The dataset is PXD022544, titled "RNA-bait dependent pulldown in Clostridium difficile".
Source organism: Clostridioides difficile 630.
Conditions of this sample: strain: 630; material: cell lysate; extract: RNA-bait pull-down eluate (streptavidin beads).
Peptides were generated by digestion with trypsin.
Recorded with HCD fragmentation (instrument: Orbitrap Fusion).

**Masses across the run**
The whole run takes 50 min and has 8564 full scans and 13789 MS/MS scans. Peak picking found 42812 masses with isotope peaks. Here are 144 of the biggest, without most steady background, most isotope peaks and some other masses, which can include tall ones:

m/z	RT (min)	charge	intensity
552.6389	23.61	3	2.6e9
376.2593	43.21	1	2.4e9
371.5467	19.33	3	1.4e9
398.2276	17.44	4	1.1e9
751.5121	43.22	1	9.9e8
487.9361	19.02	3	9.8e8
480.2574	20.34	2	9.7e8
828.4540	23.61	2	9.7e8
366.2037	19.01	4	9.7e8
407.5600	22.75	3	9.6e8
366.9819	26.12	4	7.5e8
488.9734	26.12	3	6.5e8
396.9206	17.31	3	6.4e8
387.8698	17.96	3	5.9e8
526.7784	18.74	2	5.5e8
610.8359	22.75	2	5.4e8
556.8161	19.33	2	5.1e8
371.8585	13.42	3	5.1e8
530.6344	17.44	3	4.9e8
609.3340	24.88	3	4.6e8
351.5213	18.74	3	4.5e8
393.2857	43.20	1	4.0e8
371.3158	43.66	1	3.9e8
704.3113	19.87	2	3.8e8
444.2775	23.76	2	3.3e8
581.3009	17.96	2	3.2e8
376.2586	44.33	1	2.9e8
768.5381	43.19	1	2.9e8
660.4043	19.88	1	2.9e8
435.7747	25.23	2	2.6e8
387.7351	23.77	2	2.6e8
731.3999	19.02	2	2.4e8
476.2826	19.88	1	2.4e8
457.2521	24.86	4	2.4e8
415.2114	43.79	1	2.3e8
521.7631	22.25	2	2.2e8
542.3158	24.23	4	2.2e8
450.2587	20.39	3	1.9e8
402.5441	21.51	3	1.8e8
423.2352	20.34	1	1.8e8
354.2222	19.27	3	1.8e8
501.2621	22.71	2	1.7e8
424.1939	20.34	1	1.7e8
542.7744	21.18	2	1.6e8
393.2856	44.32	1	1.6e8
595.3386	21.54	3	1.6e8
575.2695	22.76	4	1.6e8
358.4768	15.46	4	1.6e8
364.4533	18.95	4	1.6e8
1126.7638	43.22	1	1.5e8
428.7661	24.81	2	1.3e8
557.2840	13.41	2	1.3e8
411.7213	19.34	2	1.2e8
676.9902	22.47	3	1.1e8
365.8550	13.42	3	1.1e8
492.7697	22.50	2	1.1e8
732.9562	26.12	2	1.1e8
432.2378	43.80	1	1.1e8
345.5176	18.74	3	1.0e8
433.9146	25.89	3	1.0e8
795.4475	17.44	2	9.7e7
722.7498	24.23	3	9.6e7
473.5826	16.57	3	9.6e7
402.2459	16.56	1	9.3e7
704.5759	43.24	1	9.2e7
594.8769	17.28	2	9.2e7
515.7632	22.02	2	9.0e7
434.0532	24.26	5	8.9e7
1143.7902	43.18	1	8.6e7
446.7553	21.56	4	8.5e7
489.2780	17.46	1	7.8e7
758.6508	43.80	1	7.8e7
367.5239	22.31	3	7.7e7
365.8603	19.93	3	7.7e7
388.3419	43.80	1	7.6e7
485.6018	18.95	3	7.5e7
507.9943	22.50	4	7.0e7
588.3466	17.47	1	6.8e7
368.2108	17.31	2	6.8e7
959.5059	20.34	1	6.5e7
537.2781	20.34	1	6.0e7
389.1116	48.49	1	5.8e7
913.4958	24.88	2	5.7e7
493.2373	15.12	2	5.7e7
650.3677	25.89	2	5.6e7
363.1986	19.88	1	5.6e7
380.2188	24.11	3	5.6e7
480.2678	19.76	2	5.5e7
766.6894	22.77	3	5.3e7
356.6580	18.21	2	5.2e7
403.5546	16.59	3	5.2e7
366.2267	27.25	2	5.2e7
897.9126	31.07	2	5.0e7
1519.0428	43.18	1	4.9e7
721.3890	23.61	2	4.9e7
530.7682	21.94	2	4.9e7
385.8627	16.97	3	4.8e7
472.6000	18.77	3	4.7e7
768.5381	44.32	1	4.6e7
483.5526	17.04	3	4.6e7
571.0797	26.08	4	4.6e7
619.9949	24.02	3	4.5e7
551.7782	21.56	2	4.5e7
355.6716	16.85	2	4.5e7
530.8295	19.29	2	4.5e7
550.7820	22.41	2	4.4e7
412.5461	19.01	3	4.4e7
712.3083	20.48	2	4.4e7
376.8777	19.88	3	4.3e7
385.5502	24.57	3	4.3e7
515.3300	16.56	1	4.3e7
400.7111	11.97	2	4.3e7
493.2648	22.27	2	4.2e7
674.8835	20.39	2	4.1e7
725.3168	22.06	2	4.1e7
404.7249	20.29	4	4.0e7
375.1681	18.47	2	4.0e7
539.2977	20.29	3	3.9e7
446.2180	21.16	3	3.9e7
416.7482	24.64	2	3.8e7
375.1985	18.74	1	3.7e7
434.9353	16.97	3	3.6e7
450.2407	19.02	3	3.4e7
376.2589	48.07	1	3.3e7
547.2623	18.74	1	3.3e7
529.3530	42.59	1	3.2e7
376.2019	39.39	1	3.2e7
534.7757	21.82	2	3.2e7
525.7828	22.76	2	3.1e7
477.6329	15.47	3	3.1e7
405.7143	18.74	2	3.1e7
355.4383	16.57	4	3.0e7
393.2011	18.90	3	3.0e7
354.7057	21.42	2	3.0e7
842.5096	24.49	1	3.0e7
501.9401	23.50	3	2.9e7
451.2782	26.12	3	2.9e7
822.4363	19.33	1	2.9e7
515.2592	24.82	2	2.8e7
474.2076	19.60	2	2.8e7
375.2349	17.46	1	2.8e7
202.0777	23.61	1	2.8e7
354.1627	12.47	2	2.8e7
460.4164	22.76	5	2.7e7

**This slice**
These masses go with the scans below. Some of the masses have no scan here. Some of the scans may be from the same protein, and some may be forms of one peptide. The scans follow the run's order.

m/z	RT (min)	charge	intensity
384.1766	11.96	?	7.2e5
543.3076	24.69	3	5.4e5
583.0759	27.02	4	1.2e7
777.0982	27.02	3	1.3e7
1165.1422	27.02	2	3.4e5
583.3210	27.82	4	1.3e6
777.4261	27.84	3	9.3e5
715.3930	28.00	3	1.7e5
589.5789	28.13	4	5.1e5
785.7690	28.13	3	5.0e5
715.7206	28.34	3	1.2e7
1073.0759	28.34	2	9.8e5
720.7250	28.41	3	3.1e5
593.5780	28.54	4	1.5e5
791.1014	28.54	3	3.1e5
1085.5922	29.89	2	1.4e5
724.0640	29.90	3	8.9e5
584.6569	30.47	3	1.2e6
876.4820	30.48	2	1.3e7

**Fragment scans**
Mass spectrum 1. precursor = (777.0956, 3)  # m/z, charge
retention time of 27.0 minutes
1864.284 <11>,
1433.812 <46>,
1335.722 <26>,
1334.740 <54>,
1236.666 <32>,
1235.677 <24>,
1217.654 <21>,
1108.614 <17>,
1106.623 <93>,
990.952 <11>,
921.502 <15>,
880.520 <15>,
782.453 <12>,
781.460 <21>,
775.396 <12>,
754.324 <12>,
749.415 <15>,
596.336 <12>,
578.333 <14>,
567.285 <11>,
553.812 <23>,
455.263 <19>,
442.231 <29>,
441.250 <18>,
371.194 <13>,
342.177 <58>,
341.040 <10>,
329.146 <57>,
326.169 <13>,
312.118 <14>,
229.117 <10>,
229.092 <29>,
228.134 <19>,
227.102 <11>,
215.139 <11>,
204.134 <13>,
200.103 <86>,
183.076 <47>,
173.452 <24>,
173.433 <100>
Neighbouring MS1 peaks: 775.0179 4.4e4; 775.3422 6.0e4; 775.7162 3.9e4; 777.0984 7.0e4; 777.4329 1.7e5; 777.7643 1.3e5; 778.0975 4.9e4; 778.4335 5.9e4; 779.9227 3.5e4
Labelled peaks: 183.076 -> b2-17; 200.103 -> b2; 204.134 -> y2; 227.102 -> int. EP; 228.134 -> int. IN; 229.092 -> int. NN; 229.117 -> int. VE; 312.118 -> b3-17; 326.169 -> int. VEP; 329.146 -> b3; 342.177 -> int. INN; 371.194 -> int. QEL; 441.250 -> int. NNIV; 442.231 -> b4; 455.263 -> int. LINN; 553.812 -> y10^2; 578.333 -> y5-18; 596.336 -> y5; 781.460 -> y7; 880.520 -> y8; 1106.623 -> y10; 1217.654 -> y11-18; 1235.677 -> y11; 1334.740 -> y12; 1433.812 -> y13
Candidates:
#1 AQELINNIVVEPEVGKTYKGK | 99%
Protein: Polyribonucleotide nucleotidyltransferase (pnp, Q18BI4)

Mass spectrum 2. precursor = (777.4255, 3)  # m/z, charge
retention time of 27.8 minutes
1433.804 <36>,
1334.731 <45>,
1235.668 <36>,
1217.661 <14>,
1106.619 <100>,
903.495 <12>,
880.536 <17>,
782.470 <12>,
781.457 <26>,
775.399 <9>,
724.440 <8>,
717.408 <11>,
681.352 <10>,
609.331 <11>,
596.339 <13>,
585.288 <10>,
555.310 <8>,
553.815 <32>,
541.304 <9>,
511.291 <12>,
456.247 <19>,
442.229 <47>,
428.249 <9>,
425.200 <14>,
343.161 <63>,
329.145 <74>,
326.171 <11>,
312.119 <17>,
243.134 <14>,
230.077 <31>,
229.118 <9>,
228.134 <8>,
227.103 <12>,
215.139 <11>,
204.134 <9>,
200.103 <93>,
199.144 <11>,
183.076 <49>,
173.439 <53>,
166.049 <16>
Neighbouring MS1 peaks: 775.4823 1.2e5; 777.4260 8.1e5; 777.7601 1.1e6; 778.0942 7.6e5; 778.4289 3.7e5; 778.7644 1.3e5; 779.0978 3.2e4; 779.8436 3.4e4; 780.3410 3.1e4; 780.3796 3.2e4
Relative to scan 1, the neutral mass is about 0.99 Da heavier. The peaks in common include that scan's y2, y5, y7, y10, y10^2, y11, y12 and y13.
Labelled peaks: 183.076 -> b2-17; 199.144 -> int. VV; 200.103 -> b2; 204.134 -> y2; 215.139 -> int. EL-28; 227.103 -> int. EP; 228.134 -> int. NI; 229.118 -> int. IN[Deamidated]; 230.077 -> int. N[Deamidated]N; 243.134 -> int. EL; 312.119 -> b3-17; 326.171 -> int. VEP; 329.145 -> b3; 343.161 -> int. IN[Deamidated]N; 425.200 -> b4-17; 442.229 -> b4; 456.247 -> int. LIN[Deamidated]N; 511.291 -> int. PEVGK; 553.815 -> y10^2; 555.310 -> b5; 596.339 -> y5; 609.331 -> y11-18^2; 717.408 -> y13^2; 724.440 -> y6; 781.457 -> y7; 1106.619 -> y10; 1217.661 -> y11-18; 1235.668 -> y11; 1334.731 -> y12; 1433.804 -> y13
Candidates:
#1 AQELIN[Deamidated]NIVVEPEVGKTYKGK | 55%
#2 AQELINN[Deamidated]IVVEPEVGKTYKGK | 40%
Protein: Polyribonucleotide nucleotidyltransferase (pnp, Q18BI4)

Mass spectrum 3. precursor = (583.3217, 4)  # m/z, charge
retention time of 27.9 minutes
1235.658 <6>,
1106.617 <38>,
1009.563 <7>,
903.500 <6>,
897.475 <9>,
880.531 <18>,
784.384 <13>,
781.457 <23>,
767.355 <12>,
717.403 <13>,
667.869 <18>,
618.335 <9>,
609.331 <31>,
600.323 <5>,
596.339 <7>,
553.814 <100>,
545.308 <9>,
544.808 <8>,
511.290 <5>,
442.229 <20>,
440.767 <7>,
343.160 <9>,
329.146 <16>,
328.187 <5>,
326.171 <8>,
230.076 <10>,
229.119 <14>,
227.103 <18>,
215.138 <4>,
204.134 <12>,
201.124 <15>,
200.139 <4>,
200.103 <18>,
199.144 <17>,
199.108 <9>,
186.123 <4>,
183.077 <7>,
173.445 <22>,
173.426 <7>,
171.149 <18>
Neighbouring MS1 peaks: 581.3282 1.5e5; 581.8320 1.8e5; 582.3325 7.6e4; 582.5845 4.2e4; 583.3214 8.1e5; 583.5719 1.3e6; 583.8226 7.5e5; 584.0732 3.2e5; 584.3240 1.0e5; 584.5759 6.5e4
Relative to scan 1, the neutral mass is about 0.99 Da heavier. Recurring here: scan 1's b4, y2, y5, y7, y8, y10, y10^2 and y11.
Labelled peaks: 171.149 -> int. VV-28; 183.077 -> b2-17; 186.123 -> y2-18; 199.108 -> int. EP-28; 199.144 -> int. VV; 200.103 -> b2; 201.124 -> int. N[Deamidated]I-28; 204.134 -> y2; 227.103 -> int. EP; 229.119 -> int. N[Deamidated]I; 230.076 -> int. NN[Deamidated]; 326.171 -> int. VEP; 328.187 -> int. N[Deamidated]IV; 329.146 -> b3; 343.160 -> int. INN[Deamidated]; 440.767 -> y8^2; 442.229 -> b4; 511.290 -> int. PEVGK; 544.808 -> y10-18^2; 545.308 -> y10-18^2 13C; 553.814 -> y10^2; 596.339 -> y5; 609.331 -> y11-18^2; 618.335 -> y11^2; 667.869 -> y12^2; 717.403 -> y13^2; 767.355 -> b7-17; 781.457 -> y7; 784.384 -> b7; 880.531 -> y8; 897.475 -> b8; 1009.563 -> y9; 1106.617 -> y10; 1235.658 -> y11
Candidates:
#1 AQELINN[Deamidated]IVVEPEVGKTYKGK | 55%
#2 AQELIN[Deamidated]NIVVEPEVGKTYKGK | 40%
Protein: Polyribonucleotide nucleotidyltransferase (pnp, Q18BI4)

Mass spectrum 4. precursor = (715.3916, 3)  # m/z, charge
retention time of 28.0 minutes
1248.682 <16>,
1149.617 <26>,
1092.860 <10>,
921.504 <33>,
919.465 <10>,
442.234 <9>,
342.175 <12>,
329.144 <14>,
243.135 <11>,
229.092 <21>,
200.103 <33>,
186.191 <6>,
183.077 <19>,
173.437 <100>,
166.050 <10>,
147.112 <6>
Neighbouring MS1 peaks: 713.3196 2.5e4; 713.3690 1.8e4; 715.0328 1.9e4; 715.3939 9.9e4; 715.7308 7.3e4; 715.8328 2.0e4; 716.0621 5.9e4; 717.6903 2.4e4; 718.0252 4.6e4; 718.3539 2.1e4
Against scan 1, the neutral mass is about 185.11 Da lighter. Recurring here: scan 1's b2, b3 and b4. Shifted by that mass: scan 1's y10 to 921.504 (y8 here), y12 to 1149.617 (y10 here), y13 to 1248.682 (y11 here).
Labelled peaks: 147.112 -> y1; 183.077 -> b2-17; 200.103 -> b2; 229.092 -> int. NN; 243.135 -> int. EL; 329.144 -> b3; 342.175 -> int. INN; 442.234 -> b4; 921.504 -> y8; 1149.617 -> y10; 1248.682 -> y11
Candidates:
#1 AQELINNIVVEPEVGKTYK | 90%
Protein: Polyribonucleotide nucleotidyltransferase (pnp, Q18BI4)

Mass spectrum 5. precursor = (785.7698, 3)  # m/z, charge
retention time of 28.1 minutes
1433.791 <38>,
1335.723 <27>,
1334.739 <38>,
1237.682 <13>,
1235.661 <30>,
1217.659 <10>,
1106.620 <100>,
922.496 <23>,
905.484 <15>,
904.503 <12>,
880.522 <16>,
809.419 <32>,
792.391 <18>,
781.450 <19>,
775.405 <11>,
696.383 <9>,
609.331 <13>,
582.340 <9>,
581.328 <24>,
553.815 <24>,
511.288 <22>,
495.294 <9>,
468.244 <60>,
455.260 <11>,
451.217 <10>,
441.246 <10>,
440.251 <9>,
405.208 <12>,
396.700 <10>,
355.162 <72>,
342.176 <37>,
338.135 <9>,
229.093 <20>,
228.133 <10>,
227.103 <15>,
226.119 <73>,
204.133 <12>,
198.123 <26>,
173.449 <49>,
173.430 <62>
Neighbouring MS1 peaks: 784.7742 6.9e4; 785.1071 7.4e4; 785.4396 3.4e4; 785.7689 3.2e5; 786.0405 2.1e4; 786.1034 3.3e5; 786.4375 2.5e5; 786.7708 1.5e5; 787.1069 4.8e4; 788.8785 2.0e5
Relative to scan 1, this peptide measures about 26.02 Da heavier. Recurring here: scan 1's y2, y7, y8, y10, y10^2, y11, y12 and y13. Shifted by that mass: scan 1's b2 to 226.119, b3 to 355.162, b4 to 468.244.
Labelled peaks: 198.123 -> a2; 204.133 -> y2; 226.119 -> b2; 227.103 -> int. EP; 228.133 -> int. IN; 229.093 -> int. NN; 338.135 -> b3-17; 342.176 -> int. INN; 355.162 -> b3; 440.251 -> a4; 441.246 -> int. NNIV; 451.217 -> b4-17; 455.260 -> int. LINN; 468.244 -> b4; 495.294 -> y4; 511.288 -> int. PEVGK; 553.815 -> y10^2; 581.328 -> b5; 609.331 -> y11-18^2; 781.450 -> y7; 792.391 -> b7-17; 809.419 -> b7; 880.522 -> y8; 905.484 -> b8-17; 922.496 -> b8; 1106.620 -> y10; 1217.659 -> y11-18; 1235.661 -> y11; 1334.739 -> y12; 1433.791 -> y13
Candidates:
#1 [Delta:H(2)C(2)]-AQELINNIVVEPEVGKTYKGK | 75%
Protein: Polyribonucleotide nucleotidyltransferase (pnp, Q18BI4), if the peptide is right

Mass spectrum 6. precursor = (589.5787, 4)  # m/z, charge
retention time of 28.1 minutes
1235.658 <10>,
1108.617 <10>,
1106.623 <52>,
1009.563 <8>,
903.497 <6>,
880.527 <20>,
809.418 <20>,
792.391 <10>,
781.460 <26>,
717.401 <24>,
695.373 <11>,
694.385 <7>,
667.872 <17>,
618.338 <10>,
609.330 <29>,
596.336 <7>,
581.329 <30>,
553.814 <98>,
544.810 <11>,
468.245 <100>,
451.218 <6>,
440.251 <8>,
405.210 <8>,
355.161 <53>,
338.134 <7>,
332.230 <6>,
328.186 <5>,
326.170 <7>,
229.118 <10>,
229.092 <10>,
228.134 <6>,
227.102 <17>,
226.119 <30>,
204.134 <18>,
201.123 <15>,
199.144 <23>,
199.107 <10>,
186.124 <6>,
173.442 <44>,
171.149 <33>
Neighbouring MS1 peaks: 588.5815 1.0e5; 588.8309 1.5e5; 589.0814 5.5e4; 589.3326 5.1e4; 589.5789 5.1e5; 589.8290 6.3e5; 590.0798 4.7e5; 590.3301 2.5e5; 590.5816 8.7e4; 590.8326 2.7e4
Against scan 1, this peptide measures about 26.02 Da heavier. The peaks in common include scan 1's y2, y5, y7, y8, y10, y10^2 and y11. Shifted by that mass: that scan's b2 to 226.119, b3 to 355.161, b4 to 468.245.
Labelled peaks: 171.149 -> int. VV-28; 186.124 -> y2-18; 199.107 -> int. EP-28; 199.144 -> int. VV; 201.123 -> int. VE-28; 204.134 -> y2; 226.119 -> b2; 227.102 -> int. EP; 228.134 -> int. IN; 229.092 -> int. NN; 229.118 -> int. VE; 326.170 -> int. VEP; 328.186 -> int. VVE; 332.230 -> y3; 338.134 -> b3-17; 355.161 -> b3; 440.251 -> a4; 451.218 -> b4-17; 468.245 -> b4; 544.810 -> y10-18^2; 553.814 -> y10^2; 581.329 -> b5; 596.336 -> y5; 609.330 -> y11-18^2; 618.338 -> y11^2; 667.872 -> y12^2; 695.373 -> b6; 717.401 -> y13^2; 781.460 -> y7; 792.391 -> b7-17; 809.418 -> b7; 880.527 -> y8; 1009.563 -> y9; 1106.623 -> y10; 1235.658 -> y11
Candidates:
#1 [Delta:H(2)C(2)]-AQELINNIVVEPEVGKTYKGK | 90%
Protein: Polyribonucleotide nucleotidyltransferase (pnp, Q18BI4)

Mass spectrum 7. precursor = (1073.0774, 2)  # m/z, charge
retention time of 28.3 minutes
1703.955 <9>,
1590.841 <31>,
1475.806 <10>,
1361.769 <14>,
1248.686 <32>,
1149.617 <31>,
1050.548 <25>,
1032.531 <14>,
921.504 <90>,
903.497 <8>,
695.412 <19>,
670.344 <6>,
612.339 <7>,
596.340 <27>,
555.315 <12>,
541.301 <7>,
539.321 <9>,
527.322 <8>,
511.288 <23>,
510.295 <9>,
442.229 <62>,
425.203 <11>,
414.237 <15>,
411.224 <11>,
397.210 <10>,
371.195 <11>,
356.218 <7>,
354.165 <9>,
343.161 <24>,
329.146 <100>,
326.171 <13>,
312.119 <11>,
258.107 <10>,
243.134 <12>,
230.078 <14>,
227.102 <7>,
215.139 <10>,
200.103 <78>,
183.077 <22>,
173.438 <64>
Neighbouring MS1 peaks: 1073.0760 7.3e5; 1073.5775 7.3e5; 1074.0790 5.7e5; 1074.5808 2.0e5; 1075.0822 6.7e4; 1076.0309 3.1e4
Relative to scan 4, the neutral mass is about 0.99 Da heavier. Shared peaks include that scan's b2, b3, b4, y8, y10 and y11.
Labelled peaks: 183.077 -> b2-17; 200.103 -> b2; 215.139 -> int. EL-28; 227.102 -> int. EP; 230.078 -> int. N[Deamidated]N; 243.134 -> int. EL; 258.107 -> int. QE; 312.119 -> b3-17; 326.171 -> int. VEP; 329.146 -> b3; 343.161 -> int. IN[Deamidated]N; 356.218 -> int. ELI; 371.195 -> int. QEL; 411.224 -> y3; 414.237 -> a4; 425.203 -> b4-17; 442.229 -> b4; 511.288 -> int. PEVGK; 527.322 -> a5; 539.321 -> y4; 555.315 -> b5; 596.340 -> y5; 612.339 -> int. PEVGKT; 670.344 -> b6; 695.412 -> y6; 903.497 -> y8-18; 921.504 -> y8; 1032.531 -> y9-18; 1050.548 -> y9; 1149.617 -> y10; 1248.686 -> y11; 1361.769 -> y12; 1475.806 -> y13; 1590.841 -> y14
Candidates:
#1 AQELIN[Deamidated]NIVVEPEVGKTYK | 98%
Protein: Polyribonucleotide nucleotidyltransferase (pnp, Q18BI4)

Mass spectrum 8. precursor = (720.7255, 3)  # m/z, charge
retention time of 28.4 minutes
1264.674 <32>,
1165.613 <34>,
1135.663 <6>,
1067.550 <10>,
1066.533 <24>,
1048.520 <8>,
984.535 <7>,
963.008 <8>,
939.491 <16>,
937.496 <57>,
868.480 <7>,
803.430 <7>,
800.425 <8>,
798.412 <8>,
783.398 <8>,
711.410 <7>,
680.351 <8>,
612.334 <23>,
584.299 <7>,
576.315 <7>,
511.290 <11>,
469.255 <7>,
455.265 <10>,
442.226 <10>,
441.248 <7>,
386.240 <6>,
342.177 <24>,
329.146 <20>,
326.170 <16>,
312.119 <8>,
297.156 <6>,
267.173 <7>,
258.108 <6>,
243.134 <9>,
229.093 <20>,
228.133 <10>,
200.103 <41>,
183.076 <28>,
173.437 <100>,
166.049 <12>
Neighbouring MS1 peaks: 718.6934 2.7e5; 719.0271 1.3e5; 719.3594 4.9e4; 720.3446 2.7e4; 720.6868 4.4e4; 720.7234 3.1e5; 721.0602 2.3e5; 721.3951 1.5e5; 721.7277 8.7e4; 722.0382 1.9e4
Labelled peaks: nothing assigned
Candidates: no reliable match

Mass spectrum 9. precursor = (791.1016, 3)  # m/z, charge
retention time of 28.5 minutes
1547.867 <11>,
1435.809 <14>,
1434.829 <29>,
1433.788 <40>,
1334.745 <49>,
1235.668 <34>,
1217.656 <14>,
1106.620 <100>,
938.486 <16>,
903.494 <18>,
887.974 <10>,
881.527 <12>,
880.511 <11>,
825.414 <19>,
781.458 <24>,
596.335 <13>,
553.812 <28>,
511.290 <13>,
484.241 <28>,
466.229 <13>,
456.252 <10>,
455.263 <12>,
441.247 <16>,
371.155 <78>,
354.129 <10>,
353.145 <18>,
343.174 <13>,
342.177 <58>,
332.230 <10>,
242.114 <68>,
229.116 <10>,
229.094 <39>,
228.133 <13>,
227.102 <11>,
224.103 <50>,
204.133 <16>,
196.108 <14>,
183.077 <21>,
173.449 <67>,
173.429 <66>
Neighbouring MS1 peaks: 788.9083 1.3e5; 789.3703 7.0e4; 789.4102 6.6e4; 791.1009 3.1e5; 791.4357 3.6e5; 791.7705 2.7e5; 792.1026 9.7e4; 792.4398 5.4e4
Against scan 1, the neutral mass is about 42.02 Da heavier. Recurring here: scan 1's y5, y7, y8, y10, y10^2, y11, y12 and y13. Moved by the same mass: that scan's b2 to 242.114, b3 to 371.155, b4 to 484.241.
Labelled peaks: 204.133 -> y2; 224.103 -> b2-18; 227.102 -> int. EP; 228.133 -> int. IN; 229.094 -> int. NN; 229.116 -> int. VE; 242.114 -> b2; 332.230 -> y3; 342.177 -> int. INN; 353.145 -> b3-18; 354.129 -> b3-17; 371.155 -> b3; 441.247 -> int. NNIV; 455.263 -> int. LINN; 466.229 -> b4-18; 484.241 -> b4; 511.290 -> int. PEVGK; 553.812 -> y10^2; 596.335 -> y5; 781.458 -> y7; 825.414 -> b7; 880.511 -> y8; 887.974 -> y16^2; 938.486 -> b8; 1106.620 -> y10; 1217.656 -> y11-18; 1235.668 -> y11; 1334.745 -> y12; 1433.788 -> y13
Candidates:
#1 [Acetyl]-AQELINNIVVEPEVGKTYKGK | 75%
Protein: Polyribonucleotide nucleotidyltransferase (pnp, Q18BI4), if the peptide is right

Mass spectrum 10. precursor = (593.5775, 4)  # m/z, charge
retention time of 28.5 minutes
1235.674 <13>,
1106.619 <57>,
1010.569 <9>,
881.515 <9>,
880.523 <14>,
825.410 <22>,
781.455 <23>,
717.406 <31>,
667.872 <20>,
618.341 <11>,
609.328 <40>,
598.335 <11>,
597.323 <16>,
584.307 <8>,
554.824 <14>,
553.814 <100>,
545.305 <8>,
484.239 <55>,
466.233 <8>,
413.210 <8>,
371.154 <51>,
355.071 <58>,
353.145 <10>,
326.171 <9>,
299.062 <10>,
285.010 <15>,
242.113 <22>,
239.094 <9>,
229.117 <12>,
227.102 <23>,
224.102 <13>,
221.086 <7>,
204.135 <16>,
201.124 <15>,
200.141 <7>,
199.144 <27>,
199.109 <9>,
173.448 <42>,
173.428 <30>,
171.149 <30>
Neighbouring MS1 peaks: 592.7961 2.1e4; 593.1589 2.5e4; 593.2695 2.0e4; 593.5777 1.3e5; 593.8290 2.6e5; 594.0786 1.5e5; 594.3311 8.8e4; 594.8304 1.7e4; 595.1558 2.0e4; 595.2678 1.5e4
Relative to scan 1, the neutral mass is about 42.02 Da heavier. Recurring here: scan 1's y2, y7, y8, y10, y10^2 and y11. Moved by the same mass: that scan's b2 to 242.113, b3 to 371.154, b4 to 484.239.
Labelled peaks: 171.149 -> int. VV-28; 199.109 -> int. EP-28; 199.144 -> int. VV; 201.124 -> int. VE-28; 204.135 -> y2; 224.102 -> b2-18; 227.102 -> int. EP; 229.117 -> int. VE; 242.113 -> b2; 326.171 -> int. VEP; 353.145 -> b3-18; 371.154 -> b3; 466.233 -> b4-18; 484.239 -> b4; 545.305 -> y10-17^2; 553.814 -> y10^2; 597.323 -> b5; 609.328 -> y11-18^2; 618.341 -> y11^2; 667.872 -> y12^2; 717.406 -> y13^2; 781.455 -> y7; 825.410 -> b7; 880.523 -> y8; 1106.619 -> y10; 1235.674 -> y11
Candidates:
#1 [Acetyl]-AQELINNIVVEPEVGKTYKGK | 85%
Protein: Polyribonucleotide nucleotidyltransferase (pnp, Q18BI4)

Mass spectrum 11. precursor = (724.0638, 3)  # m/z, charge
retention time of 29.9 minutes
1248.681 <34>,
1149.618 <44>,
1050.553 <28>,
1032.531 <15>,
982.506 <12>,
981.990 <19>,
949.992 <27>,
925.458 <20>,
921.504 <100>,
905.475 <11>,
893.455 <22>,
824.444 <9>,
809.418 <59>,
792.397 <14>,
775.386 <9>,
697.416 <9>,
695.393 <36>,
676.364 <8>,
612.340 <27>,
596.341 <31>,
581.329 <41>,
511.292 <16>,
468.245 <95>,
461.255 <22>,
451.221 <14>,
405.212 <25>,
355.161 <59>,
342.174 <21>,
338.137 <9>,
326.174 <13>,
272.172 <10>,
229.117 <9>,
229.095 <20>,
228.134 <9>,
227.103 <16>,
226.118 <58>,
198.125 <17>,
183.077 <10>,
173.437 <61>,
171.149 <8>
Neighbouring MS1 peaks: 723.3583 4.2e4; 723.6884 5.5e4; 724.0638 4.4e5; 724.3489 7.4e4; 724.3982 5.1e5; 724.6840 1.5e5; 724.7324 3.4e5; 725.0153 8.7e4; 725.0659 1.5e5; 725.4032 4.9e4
Against scan 4, the neutral mass is about 26.02 Da heavier. Shared peaks include scan 4's y8, y10 and y11. Shifted by that mass: that scan's b2 to 226.118, b3 to 355.161, b4 to 468.245.
Labelled peaks: 198.125 -> a2; 226.118 -> b2; 227.103 -> int. EP; 228.134 -> int. IN; 229.095 -> int. NN; 229.117 -> int. VE; 326.174 -> int. VEP; 338.137 -> b3-17; 355.161 -> b3; 451.221 -> b4-17; 461.255 -> y8^2; 468.245 -> b4; 581.329 -> b5; 596.341 -> y5; 612.340 -> int. PEVGKT; 792.397 -> b7-17; 809.418 -> b7; 824.444 -> y7; 905.475 -> b8-17; 921.504 -> y8; 1032.531 -> y9-18; 1050.553 -> y9; 1149.618 -> y10; 1248.681 -> y11
Candidates:
#1 [Delta:H(2)C(2)]-AQELINNIVVEPEVGKTYK | 90%
Protein: Polyribonucleotide nucleotidyltransferase (pnp, Q18BI4)

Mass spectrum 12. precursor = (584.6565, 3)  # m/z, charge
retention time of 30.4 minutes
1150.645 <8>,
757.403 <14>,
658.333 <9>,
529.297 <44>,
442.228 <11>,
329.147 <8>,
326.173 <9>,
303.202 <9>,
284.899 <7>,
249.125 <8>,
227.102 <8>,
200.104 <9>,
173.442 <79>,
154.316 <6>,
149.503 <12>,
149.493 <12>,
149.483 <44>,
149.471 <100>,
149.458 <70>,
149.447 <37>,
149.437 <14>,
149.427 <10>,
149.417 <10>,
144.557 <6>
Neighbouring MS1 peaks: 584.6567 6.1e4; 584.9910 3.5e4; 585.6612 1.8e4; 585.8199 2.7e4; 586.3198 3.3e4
Compared with scan 4, this peptide measures about 392.21 Da lighter. The peaks in common include scan 4's b2, b3 and b4. Moved by the same mass: that scan's y8 to 529.297 (y5 here), y10 to 757.403 (y7 here).
Labelled peaks: 200.104 -> b2; 303.202 -> y3; 329.147 -> b3; 442.228 -> b4; 529.297 -> y5; 658.333 -> y6; 757.403 -> y7
Candidates:
#1 AQELINNIVVEPEVGK | 90%
Protein: Polyribonucleotide nucleotidyltransferase (pnp, Q18BI4)

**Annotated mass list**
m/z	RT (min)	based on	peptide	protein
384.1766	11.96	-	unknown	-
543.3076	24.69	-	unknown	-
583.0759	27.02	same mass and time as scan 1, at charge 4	AQELINNIVVEPEVGKTYKGK	pnp
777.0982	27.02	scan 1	AQELINNIVVEPEVGKTYKGK	pnp
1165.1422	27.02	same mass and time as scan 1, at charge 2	AQELINNIVVEPEVGKTYKGK	pnp
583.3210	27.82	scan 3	AQELINN[Deamidated]IVVEPEVGKTYKGK (site uncertain)	pnp
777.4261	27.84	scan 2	AQELIN[Deamidated]NIVVEPEVGKTYKGK (site uncertain)	pnp
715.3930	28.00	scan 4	AQELINNIVVEPEVGKTYK	pnp
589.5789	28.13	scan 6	[Delta:H(2)C(2)]-AQELINNIVVEPEVGKTYKGK	pnp
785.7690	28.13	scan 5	[Delta:H(2)C(2)]-AQELINNIVVEPEVGKTYKGK (uncertain)	pnp, if the peptide is right
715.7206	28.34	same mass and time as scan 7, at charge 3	AQELIN[Deamidated]NIVVEPEVGKTYK	pnp
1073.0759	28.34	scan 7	AQELIN[Deamidated]NIVVEPEVGKTYK	pnp
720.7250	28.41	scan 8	unknown	-
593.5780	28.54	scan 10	[Acetyl]-AQELINNIVVEPEVGKTYKGK	pnp
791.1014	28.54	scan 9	[Acetyl]-AQELINNIVVEPEVGKTYKGK (uncertain)	pnp, if the peptide is right
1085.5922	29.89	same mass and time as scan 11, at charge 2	[Delta:H(2)C(2)]-AQELINNIVVEPEVGKTYK	pnp
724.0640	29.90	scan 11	[Delta:H(2)C(2)]-AQELINNIVVEPEVGKTYK	pnp
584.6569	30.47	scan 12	AQELINNIVVEPEVGK	pnp
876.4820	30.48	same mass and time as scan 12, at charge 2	AQELINNIVVEPEVGK	pnp

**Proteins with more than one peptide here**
- Scans 1, 2, 3, 4, 6, 7, 10, 11 and 12: 3 peptides of Polyribonucleotide nucleotidyltransferase (pnp, Q18BI4). These scans cover residues 610-630 of its 703 residues. Scans 5 and 9 may belong here too.